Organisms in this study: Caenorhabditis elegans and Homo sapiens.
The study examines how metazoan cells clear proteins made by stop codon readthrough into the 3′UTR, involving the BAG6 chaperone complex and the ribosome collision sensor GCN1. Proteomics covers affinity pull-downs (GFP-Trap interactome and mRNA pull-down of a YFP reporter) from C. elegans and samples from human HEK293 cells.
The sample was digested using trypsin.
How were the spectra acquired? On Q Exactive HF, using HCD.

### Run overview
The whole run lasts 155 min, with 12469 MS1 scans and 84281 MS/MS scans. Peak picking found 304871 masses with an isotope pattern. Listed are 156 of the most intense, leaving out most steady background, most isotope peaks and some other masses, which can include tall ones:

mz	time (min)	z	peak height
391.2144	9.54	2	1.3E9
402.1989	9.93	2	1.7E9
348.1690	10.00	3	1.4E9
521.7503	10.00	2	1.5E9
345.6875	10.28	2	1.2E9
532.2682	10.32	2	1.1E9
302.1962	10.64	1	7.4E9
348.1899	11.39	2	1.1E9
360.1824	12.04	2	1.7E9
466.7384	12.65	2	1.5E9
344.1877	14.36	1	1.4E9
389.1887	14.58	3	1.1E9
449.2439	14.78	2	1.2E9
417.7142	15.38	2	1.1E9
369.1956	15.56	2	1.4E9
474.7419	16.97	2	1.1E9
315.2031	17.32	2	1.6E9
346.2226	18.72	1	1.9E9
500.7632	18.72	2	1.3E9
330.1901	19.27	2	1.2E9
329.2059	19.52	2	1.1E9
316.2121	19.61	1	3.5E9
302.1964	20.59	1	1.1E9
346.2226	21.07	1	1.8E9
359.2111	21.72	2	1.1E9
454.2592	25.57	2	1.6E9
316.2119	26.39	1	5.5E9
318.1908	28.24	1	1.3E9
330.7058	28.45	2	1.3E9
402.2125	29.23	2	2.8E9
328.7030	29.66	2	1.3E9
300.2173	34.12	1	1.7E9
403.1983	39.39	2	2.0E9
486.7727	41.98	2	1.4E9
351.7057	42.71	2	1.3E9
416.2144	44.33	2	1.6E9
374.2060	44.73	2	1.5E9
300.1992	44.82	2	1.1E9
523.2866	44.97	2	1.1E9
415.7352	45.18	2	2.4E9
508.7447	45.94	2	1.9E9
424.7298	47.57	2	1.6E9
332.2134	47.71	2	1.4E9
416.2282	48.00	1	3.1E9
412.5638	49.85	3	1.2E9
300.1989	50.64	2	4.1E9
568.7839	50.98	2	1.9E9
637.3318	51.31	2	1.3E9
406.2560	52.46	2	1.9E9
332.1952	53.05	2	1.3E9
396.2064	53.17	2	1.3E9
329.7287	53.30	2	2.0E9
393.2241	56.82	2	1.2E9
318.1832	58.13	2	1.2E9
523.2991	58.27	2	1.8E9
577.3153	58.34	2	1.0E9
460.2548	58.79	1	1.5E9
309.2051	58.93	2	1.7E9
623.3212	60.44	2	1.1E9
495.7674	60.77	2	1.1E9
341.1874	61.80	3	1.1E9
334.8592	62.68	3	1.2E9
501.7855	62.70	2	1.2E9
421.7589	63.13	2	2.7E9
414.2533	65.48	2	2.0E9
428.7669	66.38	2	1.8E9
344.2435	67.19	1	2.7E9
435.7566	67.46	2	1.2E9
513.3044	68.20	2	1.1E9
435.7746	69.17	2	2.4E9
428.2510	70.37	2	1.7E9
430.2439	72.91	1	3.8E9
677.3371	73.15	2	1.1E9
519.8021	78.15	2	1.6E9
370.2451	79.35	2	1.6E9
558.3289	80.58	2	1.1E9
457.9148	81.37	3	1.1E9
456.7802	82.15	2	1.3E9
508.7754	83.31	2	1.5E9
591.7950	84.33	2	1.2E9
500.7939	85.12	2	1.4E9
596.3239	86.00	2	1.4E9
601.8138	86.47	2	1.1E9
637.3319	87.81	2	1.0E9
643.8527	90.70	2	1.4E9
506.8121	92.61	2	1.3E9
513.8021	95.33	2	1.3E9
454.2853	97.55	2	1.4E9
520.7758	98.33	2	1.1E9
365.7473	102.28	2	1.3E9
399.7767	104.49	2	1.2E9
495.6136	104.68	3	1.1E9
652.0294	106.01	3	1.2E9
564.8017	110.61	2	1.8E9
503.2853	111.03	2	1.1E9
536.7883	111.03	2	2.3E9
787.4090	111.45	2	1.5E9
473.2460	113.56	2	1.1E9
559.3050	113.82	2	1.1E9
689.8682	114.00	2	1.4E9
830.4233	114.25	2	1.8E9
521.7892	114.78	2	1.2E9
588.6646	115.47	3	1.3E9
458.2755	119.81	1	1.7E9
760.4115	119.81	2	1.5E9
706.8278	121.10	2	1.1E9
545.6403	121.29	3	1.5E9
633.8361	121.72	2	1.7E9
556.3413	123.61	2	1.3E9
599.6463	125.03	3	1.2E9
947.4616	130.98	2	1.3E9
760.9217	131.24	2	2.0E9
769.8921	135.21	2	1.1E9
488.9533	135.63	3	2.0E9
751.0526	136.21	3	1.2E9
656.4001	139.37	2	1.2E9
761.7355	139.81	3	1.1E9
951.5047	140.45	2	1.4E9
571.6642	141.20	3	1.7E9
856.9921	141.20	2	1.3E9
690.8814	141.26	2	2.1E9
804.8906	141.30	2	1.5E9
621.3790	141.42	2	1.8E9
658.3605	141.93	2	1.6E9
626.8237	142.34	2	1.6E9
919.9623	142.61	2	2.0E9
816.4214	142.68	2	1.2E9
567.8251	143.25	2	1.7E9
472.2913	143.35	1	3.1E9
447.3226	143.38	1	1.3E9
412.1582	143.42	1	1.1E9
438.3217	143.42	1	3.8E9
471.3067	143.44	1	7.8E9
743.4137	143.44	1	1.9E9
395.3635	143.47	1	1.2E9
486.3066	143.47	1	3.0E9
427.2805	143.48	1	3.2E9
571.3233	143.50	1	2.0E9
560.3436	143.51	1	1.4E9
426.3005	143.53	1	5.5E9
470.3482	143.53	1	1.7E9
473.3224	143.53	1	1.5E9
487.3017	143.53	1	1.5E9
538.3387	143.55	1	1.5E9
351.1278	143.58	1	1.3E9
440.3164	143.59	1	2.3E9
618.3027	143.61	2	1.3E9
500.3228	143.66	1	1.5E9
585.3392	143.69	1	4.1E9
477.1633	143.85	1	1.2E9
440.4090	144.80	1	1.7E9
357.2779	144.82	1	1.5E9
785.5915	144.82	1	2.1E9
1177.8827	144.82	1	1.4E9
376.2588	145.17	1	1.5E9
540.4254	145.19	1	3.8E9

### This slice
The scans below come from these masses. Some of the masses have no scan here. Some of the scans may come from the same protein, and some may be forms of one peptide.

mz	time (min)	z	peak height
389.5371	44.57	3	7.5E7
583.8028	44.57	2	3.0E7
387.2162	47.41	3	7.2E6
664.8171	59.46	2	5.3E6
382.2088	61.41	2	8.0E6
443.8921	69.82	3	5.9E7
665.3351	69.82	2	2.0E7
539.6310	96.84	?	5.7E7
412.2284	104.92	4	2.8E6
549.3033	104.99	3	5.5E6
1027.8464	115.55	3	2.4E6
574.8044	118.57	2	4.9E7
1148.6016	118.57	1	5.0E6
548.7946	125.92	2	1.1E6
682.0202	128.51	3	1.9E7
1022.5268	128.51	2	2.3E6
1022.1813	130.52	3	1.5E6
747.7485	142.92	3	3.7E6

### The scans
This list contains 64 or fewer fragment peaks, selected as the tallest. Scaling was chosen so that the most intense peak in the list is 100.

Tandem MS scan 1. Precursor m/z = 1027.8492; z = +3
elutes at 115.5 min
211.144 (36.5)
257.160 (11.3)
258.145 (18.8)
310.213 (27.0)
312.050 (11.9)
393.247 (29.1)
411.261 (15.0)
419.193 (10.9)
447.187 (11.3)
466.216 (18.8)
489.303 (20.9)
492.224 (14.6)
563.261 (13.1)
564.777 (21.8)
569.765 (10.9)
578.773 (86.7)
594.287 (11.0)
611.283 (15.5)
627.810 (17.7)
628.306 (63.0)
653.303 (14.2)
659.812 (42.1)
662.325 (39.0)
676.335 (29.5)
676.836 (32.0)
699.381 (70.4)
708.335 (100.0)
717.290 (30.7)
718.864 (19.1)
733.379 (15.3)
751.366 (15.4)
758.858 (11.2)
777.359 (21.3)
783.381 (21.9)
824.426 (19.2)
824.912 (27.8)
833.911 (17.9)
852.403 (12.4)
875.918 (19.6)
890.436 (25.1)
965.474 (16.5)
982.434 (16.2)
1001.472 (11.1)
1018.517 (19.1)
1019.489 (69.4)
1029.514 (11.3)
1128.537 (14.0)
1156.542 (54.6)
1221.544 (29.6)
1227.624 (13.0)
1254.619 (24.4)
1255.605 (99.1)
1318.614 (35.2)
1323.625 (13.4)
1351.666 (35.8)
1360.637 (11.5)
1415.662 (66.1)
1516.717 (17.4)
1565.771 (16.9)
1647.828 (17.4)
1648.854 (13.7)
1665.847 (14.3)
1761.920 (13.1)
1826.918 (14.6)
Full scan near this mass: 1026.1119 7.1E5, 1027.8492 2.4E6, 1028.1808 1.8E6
Fragment assignments: y13++ 708.335 | b11 1255.605 | b10++ 578.773 | y7 699.381 | b9 1019.489 | y13 1415.662 | b11++ 628.306 | b10 1156.542 | y12++ 659.812 | b6 662.325 | PI internal 211.144 | y13-CH4SO 1351.666 | y12 1318.614 | b12++ 676.836 | PPPYM(ox)D internal 717.290 | y11 1221.544 | y13-CH4SO++ 676.335 | b15-NH3++ 824.912 | VPI internal 310.213 | b8 890.436 | y12-CH4SO 1254.619 | b7 777.359 | b15-H2O++ 824.426 | y12-CH4SO++ 627.810 | b15-H2O 1647.828 | y14 1516.717 | y11++ 611.283 | b13++ 733.379 | PIVT internal 411.261 | b4 492.224 | b15 1665.847 | b15-NH3 1648.854 | b24-H2O++ 1323.625 | y17-CH4SO 1761.920 | b5 563.261 | y14++ 758.858 | b9-H2O 1001.472 | b10-H2O++ 569.765
Rank 1: PEHQAVDIEHVPIVTPPPYM(ox)DPANAQAK as its M+1 isotope
Confidence: probable, 90%
Next best: PEHQAVDIEHVPIVTPPP(ox)YMDPANAQAK as its M+1 isotope, unlikely, 10%
Same sequence; the site is what is uncertain.
From: LITAF domain-containing protein (CELE_T04C12.11, F5GUG4)

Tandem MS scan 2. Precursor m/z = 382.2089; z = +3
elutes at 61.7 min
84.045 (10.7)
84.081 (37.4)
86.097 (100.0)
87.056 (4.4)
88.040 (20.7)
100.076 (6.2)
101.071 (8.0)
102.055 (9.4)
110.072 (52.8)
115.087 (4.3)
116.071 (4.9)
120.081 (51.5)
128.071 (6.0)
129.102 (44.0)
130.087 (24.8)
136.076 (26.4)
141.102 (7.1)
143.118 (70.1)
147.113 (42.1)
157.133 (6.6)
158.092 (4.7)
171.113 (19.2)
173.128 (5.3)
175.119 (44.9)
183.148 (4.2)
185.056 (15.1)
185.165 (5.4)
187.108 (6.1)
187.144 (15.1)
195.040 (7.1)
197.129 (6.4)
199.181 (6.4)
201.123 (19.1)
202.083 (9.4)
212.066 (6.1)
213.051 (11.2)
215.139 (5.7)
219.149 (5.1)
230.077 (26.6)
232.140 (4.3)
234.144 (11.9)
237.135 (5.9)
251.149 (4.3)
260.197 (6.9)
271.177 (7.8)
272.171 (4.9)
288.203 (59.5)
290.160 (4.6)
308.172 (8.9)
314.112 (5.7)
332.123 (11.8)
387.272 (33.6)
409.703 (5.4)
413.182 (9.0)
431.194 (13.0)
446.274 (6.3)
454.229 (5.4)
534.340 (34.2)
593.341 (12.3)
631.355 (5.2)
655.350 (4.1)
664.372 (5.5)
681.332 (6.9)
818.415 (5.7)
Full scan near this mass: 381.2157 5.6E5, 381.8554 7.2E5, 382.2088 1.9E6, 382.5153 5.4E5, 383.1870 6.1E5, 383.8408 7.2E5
Fragment assignments: no ion series assigned
Rank 1: no reliable match

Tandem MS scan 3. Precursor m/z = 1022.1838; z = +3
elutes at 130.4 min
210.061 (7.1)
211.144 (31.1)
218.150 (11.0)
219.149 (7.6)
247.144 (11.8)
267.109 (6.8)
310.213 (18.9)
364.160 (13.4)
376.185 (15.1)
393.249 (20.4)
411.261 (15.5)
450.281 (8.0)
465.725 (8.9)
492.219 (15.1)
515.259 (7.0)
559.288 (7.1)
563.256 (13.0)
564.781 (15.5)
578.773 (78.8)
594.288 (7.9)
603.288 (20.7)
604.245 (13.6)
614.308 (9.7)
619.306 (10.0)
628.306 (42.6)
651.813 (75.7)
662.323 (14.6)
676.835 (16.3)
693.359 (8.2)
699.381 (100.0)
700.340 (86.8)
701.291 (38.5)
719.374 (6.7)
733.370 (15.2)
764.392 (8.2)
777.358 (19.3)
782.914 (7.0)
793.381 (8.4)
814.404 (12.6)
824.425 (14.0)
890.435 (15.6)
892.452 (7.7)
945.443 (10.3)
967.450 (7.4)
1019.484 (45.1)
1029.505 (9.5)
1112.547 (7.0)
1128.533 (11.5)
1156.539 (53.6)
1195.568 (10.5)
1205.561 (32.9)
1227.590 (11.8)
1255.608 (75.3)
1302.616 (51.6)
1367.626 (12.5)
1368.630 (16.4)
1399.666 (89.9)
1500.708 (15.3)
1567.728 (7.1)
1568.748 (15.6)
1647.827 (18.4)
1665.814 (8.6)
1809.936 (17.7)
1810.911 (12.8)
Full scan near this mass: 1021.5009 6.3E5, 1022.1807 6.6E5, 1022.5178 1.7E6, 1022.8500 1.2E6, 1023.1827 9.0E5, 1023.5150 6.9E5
Fragment assignments: y7 699.381 | y13 1399.666 | y13++ 700.340 | b10++ 578.773 | y12++ 651.813 | b11 1255.608 | b10 1156.539 | y12 1302.616 | b9 1019.484 | b11++ 628.306 | y11 1205.561 | PI internal 211.144 | y11++ 603.288 | b7 777.358 | VPI internal 310.213 | b15-H2O 1647.827 | y17 1809.936 | b12++ 676.835 | b8 890.435 | PIVT internal 411.261 | y14 1500.708 | b13++ 733.370 | b4 492.219 | b6 662.323 | b15-H2O++ 824.425 | PPYMD internal 604.245 | b3 364.160 | b5 563.256 | y8 814.404 | y2 218.150 | y9 945.443 | b11-H2O++ 619.306 | y11-H2O++ 594.288 | b14++ 782.914 | EH internal 267.109
Rank 1: PEHQAVDIEHVPIVTPPPYMDPANAQAK
Confidence: confident, 99%
From: LITAF domain-containing protein (CELE_T04C12.11, F5GUG4)

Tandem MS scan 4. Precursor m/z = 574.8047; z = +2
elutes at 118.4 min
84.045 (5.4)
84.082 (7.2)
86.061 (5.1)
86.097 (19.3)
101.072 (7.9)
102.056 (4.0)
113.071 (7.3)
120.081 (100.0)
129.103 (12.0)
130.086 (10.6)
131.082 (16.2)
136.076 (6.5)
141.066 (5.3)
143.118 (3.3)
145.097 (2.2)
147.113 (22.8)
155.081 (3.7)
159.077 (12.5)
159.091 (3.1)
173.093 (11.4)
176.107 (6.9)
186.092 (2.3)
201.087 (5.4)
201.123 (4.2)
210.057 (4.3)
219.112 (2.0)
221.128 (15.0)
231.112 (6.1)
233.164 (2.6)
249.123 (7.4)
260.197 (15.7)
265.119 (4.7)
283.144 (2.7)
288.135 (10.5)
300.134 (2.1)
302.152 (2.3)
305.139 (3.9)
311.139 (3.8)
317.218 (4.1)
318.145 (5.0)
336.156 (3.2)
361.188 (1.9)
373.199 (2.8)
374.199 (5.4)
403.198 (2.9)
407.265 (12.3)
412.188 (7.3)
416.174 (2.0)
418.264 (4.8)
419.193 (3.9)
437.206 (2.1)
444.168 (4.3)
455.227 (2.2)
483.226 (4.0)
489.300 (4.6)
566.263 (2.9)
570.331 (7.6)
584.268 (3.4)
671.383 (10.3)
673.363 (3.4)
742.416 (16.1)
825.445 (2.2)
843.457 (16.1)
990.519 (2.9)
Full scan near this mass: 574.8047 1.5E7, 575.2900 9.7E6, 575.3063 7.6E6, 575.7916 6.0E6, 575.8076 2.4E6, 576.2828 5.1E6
Fragment assignments: immonium F 120.081 | y1 147.113 | immonium L/I 86.097 | a2 131.082 | y7 843.457 | y6 742.416 | y2 260.197 | TF-CO internal 221.128 | b2 159.077 | y3 407.265 | y1-H2O 129.103 | TA internal 173.093 | y1-NH3 130.086 | b3-H2O 288.135 | y5 671.383 | y4 570.331 | TF internal 249.123 | TYF internal 412.188 | immonium K-NH3 84.082 | immonium Y 136.076 | TF-H2O internal 231.112 | b2-H2O 141.066 | ATY-H2O internal 318.145 | TY internal 265.119 | ATYF internal 483.226 | YF internal 311.139 | TA-H2O internal 155.081 | ATY internal 336.156 | y8 990.519 | YF-CO internal 283.144 | TA-CO internal 145.097 | y7-H2O 825.445 | TATY internal 437.206
Rank 1: GTFTATYFLK
Confidence: confident, 99%
From: Complex I-B12 (CELE_Y38E10A.24, Q9NAI7)

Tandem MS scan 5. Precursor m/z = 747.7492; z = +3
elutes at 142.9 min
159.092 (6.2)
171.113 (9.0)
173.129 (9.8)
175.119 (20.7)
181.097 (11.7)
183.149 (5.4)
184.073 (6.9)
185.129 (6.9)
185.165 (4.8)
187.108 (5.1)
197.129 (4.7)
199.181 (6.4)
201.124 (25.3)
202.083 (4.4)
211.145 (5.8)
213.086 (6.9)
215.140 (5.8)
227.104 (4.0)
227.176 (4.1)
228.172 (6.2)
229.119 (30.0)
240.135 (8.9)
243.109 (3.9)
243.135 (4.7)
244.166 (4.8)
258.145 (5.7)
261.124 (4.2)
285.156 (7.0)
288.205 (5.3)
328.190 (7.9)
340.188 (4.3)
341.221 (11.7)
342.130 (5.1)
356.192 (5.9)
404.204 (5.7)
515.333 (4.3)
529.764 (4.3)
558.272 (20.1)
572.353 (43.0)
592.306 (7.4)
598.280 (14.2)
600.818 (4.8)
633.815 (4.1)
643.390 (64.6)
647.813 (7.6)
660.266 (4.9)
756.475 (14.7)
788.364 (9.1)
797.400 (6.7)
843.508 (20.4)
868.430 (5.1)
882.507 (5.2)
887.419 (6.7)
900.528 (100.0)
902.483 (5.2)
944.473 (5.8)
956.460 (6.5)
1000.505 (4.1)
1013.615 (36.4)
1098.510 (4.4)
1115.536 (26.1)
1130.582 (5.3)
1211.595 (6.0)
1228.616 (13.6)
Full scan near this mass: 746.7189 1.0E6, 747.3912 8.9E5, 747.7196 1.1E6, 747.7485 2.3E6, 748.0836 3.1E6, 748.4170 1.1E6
Fragment assignments: y9 900.528 | y6 643.390 | y5 572.353 | y10 1013.615 | b2 229.119 | b10 1115.536 | a2 201.124 | y1 175.119 | y8 843.508 | b10++ 558.272 | y7 756.475 | b11 1228.616 | NLI internal 341.221 | GL internal 171.113 | IGS-H2O internal 240.135 | b3 328.190 | NGL internal 285.156 | PD internal 213.086 | IA internal 185.129 | b7 797.400 | LI-CO internal 199.181 | VK internal 228.172 | b11-NH3 1211.595 | IAGN internal 356.192 | b8 944.473 | IGS internal 258.145 | y2 288.205 | y9-H2O 882.507 | PDE internal 342.130 | PDEFNG internal 660.266 | b10-NH3 1098.510 | y4 515.333 | b9++ 529.764 | LI internal 227.176 | AGN internal 243.109
Rank 1: VEVKPDEFNGLIGSIAGNLIR
Confidence: confident, 99%
From: Calpain clp-1 (clp-1, P34308)

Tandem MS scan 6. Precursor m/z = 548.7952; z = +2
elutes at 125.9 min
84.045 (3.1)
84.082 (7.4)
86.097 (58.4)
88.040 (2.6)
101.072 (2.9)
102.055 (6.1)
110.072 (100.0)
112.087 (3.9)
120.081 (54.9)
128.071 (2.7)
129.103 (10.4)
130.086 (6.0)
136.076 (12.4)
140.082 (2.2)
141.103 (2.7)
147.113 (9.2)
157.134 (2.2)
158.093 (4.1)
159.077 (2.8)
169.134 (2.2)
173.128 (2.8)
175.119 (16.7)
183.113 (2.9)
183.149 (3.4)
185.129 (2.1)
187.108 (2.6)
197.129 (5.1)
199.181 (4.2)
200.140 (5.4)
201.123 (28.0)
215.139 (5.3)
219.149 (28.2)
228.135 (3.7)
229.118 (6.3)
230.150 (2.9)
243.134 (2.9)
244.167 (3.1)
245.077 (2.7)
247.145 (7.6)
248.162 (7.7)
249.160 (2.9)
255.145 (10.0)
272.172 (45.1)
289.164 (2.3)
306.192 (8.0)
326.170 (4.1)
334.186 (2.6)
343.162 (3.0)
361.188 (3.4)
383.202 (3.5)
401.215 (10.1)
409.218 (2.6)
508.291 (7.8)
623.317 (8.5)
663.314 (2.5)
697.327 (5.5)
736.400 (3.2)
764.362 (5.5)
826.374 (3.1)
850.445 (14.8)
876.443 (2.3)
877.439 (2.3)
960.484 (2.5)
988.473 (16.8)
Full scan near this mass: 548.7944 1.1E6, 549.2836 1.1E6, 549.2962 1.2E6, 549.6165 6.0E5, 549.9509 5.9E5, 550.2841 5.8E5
Fragment assignments: immonium L/I 86.097 | immonium F 120.081 | a2 219.149 | y1 175.119 | y7 850.445 | y5 623.317 | y4 508.291 | b2 247.145 | y1-NH3 158.093 | immonium R-NH3 112.087 | b3 361.188 | y6 736.400 | NID internal 343.162 | immonium D 88.040 | y3 409.218
Rank 1: FVNIDVFSR
Confidence: confident, 99%
From: DNA repair and recombination protein RAD54-like (rad-54.l, G5EEN6)

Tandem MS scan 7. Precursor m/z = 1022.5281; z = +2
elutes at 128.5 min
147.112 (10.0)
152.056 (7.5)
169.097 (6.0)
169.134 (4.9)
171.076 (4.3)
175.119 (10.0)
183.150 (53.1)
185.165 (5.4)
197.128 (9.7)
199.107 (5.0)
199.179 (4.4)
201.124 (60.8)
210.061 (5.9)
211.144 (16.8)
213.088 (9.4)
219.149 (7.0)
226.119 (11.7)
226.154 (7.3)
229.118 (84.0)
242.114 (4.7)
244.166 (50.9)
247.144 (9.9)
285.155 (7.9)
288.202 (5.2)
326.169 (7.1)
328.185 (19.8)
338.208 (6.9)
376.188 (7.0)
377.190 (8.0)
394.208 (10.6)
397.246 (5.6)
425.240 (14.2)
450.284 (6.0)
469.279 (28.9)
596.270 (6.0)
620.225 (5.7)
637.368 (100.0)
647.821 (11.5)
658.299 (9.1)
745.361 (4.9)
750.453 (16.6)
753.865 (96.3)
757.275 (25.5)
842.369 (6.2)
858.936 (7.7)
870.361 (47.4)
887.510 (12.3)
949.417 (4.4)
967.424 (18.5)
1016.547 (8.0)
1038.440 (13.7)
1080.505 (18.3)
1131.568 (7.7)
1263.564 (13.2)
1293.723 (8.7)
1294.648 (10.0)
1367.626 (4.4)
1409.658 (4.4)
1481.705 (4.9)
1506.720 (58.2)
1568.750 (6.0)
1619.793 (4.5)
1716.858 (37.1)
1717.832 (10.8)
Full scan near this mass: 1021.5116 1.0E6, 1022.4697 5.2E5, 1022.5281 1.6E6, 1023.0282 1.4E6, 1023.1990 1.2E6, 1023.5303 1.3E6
Fragment assignments: y6 637.368 | y13++ 753.865 | b2 229.118 | a2 201.124 | y13 1506.720 | PI-CO internal 183.150 | y2 244.166 | y15 1716.858 | y4 469.279 | PDYDEH internal 757.275 | b3 328.185 | PI internal 211.144 | y7 750.453 | b4 425.240 | y8 887.510 | PQ internal 226.119 | y11++ 647.821 | PAPQ internal 394.208 | y11 1294.648 | y1 147.112 | VP internal 197.128 | PD internal 213.088 | y9 1016.547 | y10 1131.568 | y15++ 858.936 | y2-H2O 226.154 | IPD internal 326.169 | PA internal 169.097 | a4 397.246 | VP-CO internal 169.134 | y13-NH3++ 745.361 | y14 1619.793 | y12 1409.658
Rank 1: DLVPIPDYDEHIPAPQPK
Confidence: confident, 99%
From: V-type proton ATPase 116 kDa subunit a 3 (vha-6, G5EGP4)

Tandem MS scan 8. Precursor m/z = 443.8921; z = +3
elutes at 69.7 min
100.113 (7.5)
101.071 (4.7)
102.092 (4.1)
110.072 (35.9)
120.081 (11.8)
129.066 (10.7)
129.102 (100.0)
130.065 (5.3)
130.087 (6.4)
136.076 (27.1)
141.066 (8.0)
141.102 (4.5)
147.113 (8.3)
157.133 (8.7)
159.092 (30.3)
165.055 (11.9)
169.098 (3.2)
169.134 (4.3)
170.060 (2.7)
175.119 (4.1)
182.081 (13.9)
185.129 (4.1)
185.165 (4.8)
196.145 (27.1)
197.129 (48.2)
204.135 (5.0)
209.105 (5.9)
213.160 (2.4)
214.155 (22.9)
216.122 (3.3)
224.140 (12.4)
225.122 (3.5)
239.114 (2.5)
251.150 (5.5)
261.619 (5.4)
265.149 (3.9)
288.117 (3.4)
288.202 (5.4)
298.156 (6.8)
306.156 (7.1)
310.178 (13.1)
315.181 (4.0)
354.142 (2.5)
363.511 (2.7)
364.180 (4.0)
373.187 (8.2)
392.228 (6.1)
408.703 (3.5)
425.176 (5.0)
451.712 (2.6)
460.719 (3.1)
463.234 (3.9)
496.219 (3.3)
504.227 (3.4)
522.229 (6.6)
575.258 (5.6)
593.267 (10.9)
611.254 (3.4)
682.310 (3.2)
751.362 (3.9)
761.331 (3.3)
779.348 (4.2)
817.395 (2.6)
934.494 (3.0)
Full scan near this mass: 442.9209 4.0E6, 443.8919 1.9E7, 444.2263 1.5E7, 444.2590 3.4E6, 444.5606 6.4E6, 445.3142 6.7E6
Fragment assignments: immonium H 110.072 | immonium W 159.092 | immonium Y 136.076 | a2 214.155 | y1 182.081 | y2 310.178 | b2-H2O 224.140 | PAHTDA internal 593.267 | b7-H2O++ 373.187 | PAH internal 306.156 | PAHTD internal 522.229 | b4-H2O 392.228 | AHTD internal 425.176 | a1 101.071 | b5-H2O++ 265.149 | b8-H2O++ 408.703 | b2-NH3 225.122 | TDA internal 288.117 | y5 682.310 | y7++ 460.719 | y9+++ 363.511 | b8-NH3 817.395 | y7-H2O++ 451.712 | HTD internal 354.142
Rank 1: QLPAHTDAWKY
Confidence: probable, 90%
From: Complex I-B12 (CELE_Y38E10A.24, Q9NAI7)

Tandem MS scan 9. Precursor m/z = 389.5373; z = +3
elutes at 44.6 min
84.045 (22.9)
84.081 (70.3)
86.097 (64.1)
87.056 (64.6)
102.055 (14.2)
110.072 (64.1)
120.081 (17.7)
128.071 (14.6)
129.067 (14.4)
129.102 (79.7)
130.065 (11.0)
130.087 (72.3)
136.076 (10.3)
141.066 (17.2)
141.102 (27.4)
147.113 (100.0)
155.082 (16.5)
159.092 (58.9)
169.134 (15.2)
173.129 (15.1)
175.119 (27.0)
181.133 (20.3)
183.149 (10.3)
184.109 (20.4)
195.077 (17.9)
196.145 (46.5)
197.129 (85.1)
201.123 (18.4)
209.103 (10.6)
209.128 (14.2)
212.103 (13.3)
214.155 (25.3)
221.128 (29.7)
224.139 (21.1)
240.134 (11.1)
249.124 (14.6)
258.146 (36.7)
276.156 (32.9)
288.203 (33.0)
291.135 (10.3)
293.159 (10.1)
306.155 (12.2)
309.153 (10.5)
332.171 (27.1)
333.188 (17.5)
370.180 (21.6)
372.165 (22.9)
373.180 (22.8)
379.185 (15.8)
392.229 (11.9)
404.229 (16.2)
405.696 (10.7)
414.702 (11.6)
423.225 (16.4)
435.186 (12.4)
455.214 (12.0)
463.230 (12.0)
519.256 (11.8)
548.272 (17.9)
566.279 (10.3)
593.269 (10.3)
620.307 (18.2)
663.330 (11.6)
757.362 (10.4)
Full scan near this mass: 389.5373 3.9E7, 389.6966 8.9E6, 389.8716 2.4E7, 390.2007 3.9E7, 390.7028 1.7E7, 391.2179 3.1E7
Relative to scan 8, this peptide measures about 163.06 Da lighter. Moved by the same mass, divided by the ion's charge: scan 8's y2 to 147.113 (y1 here), y5 to 519.256 (y4 here), y7++ to 379.185 (y6++ here), y9+++ to 309.153 (y8+++ here).
Fragment assignments: y1 147.113 | y1-H2O 129.102 | y1-NH3 130.087 | immonium K-NH3 84.081 | immonium L/I 86.097 | immonium H 110.072 | immonium W 159.092 | a2 214.155 | immonium Q-NH3 84.045 | b7-H2O++ 373.180 | y6-H2O++ 370.180 | b2-H2O 224.139 | y5 620.307 | y2 333.188 | y3 404.229 | y6++ 379.185 | PAH internal 306.155 | y8++ 463.230 | b4-H2O 392.229 | y4 519.256 | y7++ 414.702 | y7-H2O++ 405.696 | y8+++ 309.153 | y6 757.362 | PAHTDA internal 593.269
Rank 1: QLPAHTDAWK
Confidence: confident, 99%
From: Complex I-B12 (CELE_Y38E10A.24, Q9NAI7)

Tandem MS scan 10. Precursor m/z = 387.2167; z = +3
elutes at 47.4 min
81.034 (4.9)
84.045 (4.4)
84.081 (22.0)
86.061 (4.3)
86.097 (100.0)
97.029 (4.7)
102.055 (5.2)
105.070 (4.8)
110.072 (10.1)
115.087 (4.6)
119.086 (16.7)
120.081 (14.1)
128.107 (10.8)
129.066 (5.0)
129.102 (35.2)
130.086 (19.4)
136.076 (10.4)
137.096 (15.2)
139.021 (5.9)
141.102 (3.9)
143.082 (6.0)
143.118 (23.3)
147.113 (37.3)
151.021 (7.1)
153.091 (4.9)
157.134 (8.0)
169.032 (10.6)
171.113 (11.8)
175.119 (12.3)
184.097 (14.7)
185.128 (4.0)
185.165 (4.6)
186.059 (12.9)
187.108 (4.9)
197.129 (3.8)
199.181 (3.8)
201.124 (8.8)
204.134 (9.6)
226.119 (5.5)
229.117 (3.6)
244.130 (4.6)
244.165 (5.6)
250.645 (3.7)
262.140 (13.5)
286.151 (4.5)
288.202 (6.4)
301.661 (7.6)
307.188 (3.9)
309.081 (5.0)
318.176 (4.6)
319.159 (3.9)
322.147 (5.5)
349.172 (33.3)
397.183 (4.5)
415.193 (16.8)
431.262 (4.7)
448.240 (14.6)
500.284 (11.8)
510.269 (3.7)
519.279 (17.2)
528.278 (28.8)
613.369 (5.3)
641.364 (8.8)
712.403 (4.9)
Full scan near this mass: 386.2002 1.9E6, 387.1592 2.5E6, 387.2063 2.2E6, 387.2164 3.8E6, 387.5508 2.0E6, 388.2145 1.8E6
Fragment assignments: immonium L/I 86.097 | y1 147.113 | y1-H2O 129.102 | y3 349.172 | b4 528.278 | AV-CO internal 143.118 | immonium K-NH3 84.081 | y1-NH3 130.086 | y5 519.279 | b3 415.193 | y4 448.240 | y2 262.140 | a4 500.284 | AV internal 171.113 | b5 641.364 | LA-CO internal 157.134 | a5 613.369 | a1 102.055 | b6 712.403 | VS internal 187.108 | y2-H2O 244.130 | b3-H2O 397.183 | b2 286.151 | immonium E-H2O 84.045 | LA internal 185.128 | b4-H2O 510.269
Rank 1: ERELLAVSDK
Confidence: confident, 99%
From: SRRM2 protein homolog rsr-2 (rsr-2, Q9U213)

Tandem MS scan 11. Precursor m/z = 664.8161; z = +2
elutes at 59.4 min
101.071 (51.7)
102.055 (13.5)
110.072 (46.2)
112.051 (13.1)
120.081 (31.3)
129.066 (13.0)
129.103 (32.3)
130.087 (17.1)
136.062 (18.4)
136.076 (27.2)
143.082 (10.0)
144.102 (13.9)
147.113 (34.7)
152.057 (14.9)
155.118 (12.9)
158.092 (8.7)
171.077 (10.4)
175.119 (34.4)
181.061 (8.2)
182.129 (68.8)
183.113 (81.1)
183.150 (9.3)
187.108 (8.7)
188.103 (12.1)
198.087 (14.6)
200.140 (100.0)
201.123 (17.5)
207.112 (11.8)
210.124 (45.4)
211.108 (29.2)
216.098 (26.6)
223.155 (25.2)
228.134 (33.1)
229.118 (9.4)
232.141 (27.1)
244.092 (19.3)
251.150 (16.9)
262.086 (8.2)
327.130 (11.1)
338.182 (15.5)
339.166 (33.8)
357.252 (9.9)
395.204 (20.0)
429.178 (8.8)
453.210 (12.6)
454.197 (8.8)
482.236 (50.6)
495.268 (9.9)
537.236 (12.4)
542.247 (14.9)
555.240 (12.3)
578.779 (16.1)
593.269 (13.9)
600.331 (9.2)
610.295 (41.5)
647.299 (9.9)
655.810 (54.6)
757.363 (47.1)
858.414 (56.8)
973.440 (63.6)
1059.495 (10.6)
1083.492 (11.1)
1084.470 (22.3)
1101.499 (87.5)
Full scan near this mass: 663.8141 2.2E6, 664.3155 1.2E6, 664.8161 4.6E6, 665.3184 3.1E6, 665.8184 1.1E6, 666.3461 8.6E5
Fragment assignments: a2 200.140 | y9 1101.499 | y8 973.440 | y7 858.414 | parent-H2O++ 655.810 | a1 101.071 | y4 482.236 | y6 757.363 | b2-H2O 210.124 | y5 610.295 | y1 175.119 | b3-NH3 339.166 | b2 228.134 | immonium F 120.081 | b2-NH3 211.108 | immonium Y 136.076 | y2 232.141 | QS internal 216.098 | y9-NH3 1084.470 | y3 395.204 | QD internal 244.092 | b3-H2O 338.182 | y9-H2O++ 542.247 | QS-H2O internal 198.087 | y5-NH3 593.269 | b4-H2O 453.210 | b5-NH3 555.240 | QS-CO internal 188.103 | y9-H2O 1083.492 | b4-NH3 454.197 | y1-NH3 158.092
Rank 1: QVQDTFQSYGR
Confidence: confident, 99%
From: Protein YIPF (CELE_Y53C12A.3, O18212)

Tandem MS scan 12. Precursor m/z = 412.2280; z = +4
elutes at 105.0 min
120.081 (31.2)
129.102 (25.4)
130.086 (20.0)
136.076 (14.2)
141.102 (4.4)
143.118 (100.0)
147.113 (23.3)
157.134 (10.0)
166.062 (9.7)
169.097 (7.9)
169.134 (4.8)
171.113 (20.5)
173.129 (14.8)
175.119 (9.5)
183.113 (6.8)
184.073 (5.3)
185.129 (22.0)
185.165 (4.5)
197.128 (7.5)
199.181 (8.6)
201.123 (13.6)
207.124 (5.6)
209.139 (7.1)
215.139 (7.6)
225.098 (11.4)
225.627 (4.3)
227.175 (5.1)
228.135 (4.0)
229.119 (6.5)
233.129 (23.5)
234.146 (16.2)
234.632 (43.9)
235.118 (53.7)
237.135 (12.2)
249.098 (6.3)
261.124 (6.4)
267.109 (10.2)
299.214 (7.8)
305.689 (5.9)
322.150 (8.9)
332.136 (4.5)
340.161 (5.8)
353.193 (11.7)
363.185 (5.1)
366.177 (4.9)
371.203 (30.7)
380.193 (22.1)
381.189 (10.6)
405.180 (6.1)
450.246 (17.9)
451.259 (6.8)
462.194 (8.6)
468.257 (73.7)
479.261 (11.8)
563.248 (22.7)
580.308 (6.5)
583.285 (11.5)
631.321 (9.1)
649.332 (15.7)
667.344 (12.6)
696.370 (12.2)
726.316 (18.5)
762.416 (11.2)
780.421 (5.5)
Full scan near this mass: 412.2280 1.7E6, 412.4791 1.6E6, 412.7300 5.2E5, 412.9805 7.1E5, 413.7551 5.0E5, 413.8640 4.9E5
Fragment assignments: a2 143.118 | y4 468.257 | PH internal 235.118 | y4++ 234.632 | y3 371.203 | y1-H2O 129.102 | y1 147.113 | LEH internal 380.193 | b2 171.113 | y1-NH3 130.086 | y4-H2O 450.246 | y2 234.146 | VT-CO internal 173.129 | VT internal 201.123 | y6 696.370 | HV internal 237.135 | VLEH internal 479.261 | y3-H2O 353.193 | y5 583.285 | HS internal 225.098 | EH internal 267.109 | PHS internal 322.150 | LL-CO internal 199.181 | HV-CO internal 209.139 | VT-H2O internal 183.113 | LD internal 229.119 | EH-H2O internal 249.098 | PH-CO internal 207.124 | LL internal 227.175 | EHV internal 366.177 | y4-H2O++ 225.627
Rank 1: AVLEHVTSLLDPHSK
Confidence: confident, 99%
From: V-type proton ATPase 116 kDa subunit a 3 (vha-6, G5EGP4)

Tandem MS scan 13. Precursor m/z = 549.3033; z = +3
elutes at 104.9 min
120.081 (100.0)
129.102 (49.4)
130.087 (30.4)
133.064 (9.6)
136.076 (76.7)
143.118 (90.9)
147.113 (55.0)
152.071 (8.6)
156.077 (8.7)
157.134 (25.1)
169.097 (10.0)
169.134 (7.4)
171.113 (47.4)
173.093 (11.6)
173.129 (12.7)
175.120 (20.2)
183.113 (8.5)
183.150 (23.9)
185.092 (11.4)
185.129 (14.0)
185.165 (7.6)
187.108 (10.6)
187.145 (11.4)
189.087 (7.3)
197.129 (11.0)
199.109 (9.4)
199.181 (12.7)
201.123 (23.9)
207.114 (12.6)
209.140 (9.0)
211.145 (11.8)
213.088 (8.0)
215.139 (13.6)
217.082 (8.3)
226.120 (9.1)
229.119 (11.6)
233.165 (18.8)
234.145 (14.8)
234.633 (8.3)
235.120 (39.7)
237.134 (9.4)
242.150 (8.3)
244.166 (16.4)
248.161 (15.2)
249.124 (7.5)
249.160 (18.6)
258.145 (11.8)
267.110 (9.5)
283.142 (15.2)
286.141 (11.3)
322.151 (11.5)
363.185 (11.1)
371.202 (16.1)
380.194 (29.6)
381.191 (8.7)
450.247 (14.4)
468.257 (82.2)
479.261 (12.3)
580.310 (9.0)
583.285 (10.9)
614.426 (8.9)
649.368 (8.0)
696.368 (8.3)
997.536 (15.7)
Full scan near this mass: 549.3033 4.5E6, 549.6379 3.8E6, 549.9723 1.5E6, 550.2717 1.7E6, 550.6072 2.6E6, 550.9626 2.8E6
Same neutral mass as scan 12, at another charge and at about the same time. Recurring here: that scan's b2, y1, y2, y3, y4, y4++, y5 and y6.
Fragment assignments: a2 143.118 | y4 468.257 | y1 147.113 | y1-H2O 129.102 | b2 171.113 | y1-NH3 130.087 | LEH internal 380.194 | y3 371.202 | y9 997.536 | y5-H2O++ 283.142 | y2 234.145 | y4-H2O 450.247 | VLEH internal 479.261 | PHS internal 322.151 | y5 583.285 | y4-NH3++ 226.120 | y4++ 234.633 | y6 696.368 | b6 649.368
Rank 1: AVLEHVTSLLDPHSK
Confidence: confident, 99%
From: V-type proton ATPase 116 kDa subunit a 3 (vha-6, G5EGP4)

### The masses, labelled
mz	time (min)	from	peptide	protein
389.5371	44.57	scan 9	QLPAHTDAWK	Complex I-B12 (Q9NAI7)
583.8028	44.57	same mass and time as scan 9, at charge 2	QLPAHTDAWK	Complex I-B12 (Q9NAI7)
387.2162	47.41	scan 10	ERELLAVSDK	rsr-2
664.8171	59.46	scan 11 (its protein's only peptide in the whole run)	QVQDTFQSYGR	Protein YIPF (O18212) (rests on one peptide)
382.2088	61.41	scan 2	unknown	-
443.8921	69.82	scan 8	QLPAHTDAWKY	Complex I-B12 (Q9NAI7)
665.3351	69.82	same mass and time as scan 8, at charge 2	QLPAHTDAWKY	Complex I-B12 (Q9NAI7)
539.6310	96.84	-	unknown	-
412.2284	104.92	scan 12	AVLEHVTSLLDPHSK	vha-6
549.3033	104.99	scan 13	AVLEHVTSLLDPHSK	vha-6
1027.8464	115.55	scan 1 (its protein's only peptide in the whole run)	PEHQAVDIEHVPIVTPPPYM(ox)DPANAQAK as its M+1 isotope (site uncertain)	LITAF domain-containing protein (F5GUG4) (rests on one peptide)
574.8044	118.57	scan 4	GTFTATYFLK	Complex I-B12 (Q9NAI7)
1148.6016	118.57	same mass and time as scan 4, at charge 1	GTFTATYFLK	Complex I-B12 (Q9NAI7)
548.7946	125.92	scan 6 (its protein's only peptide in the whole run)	FVNIDVFSR	rad-54.l (rests on one peptide)
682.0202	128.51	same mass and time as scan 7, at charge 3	DLVPIPDYDEHIPAPQPK	vha-6
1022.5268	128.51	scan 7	DLVPIPDYDEHIPAPQPK	vha-6
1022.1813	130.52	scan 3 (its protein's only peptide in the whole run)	PEHQAVDIEHVPIVTPPPYMDPANAQAK	LITAF domain-containing protein (F5GUG4) (rests on one peptide)
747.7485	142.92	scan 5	VEVKPDEFNGLIGSIAGNLIR	clp-1

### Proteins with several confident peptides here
- Scans 4, 8 and 9: 3 peptides of Complex I-B12 (CELE_Y38E10A.24, Q9NAI7). These scans cover residues 2-11 and 58-68 of its 68 residues.
- Scans 7, 12 and 13: 2 peptides of V-type proton ATPase 116 kDa subunit a 3 (vha-6, G5EGP4). These scans cover residues 75-92 and 130-144 of its 865 residues.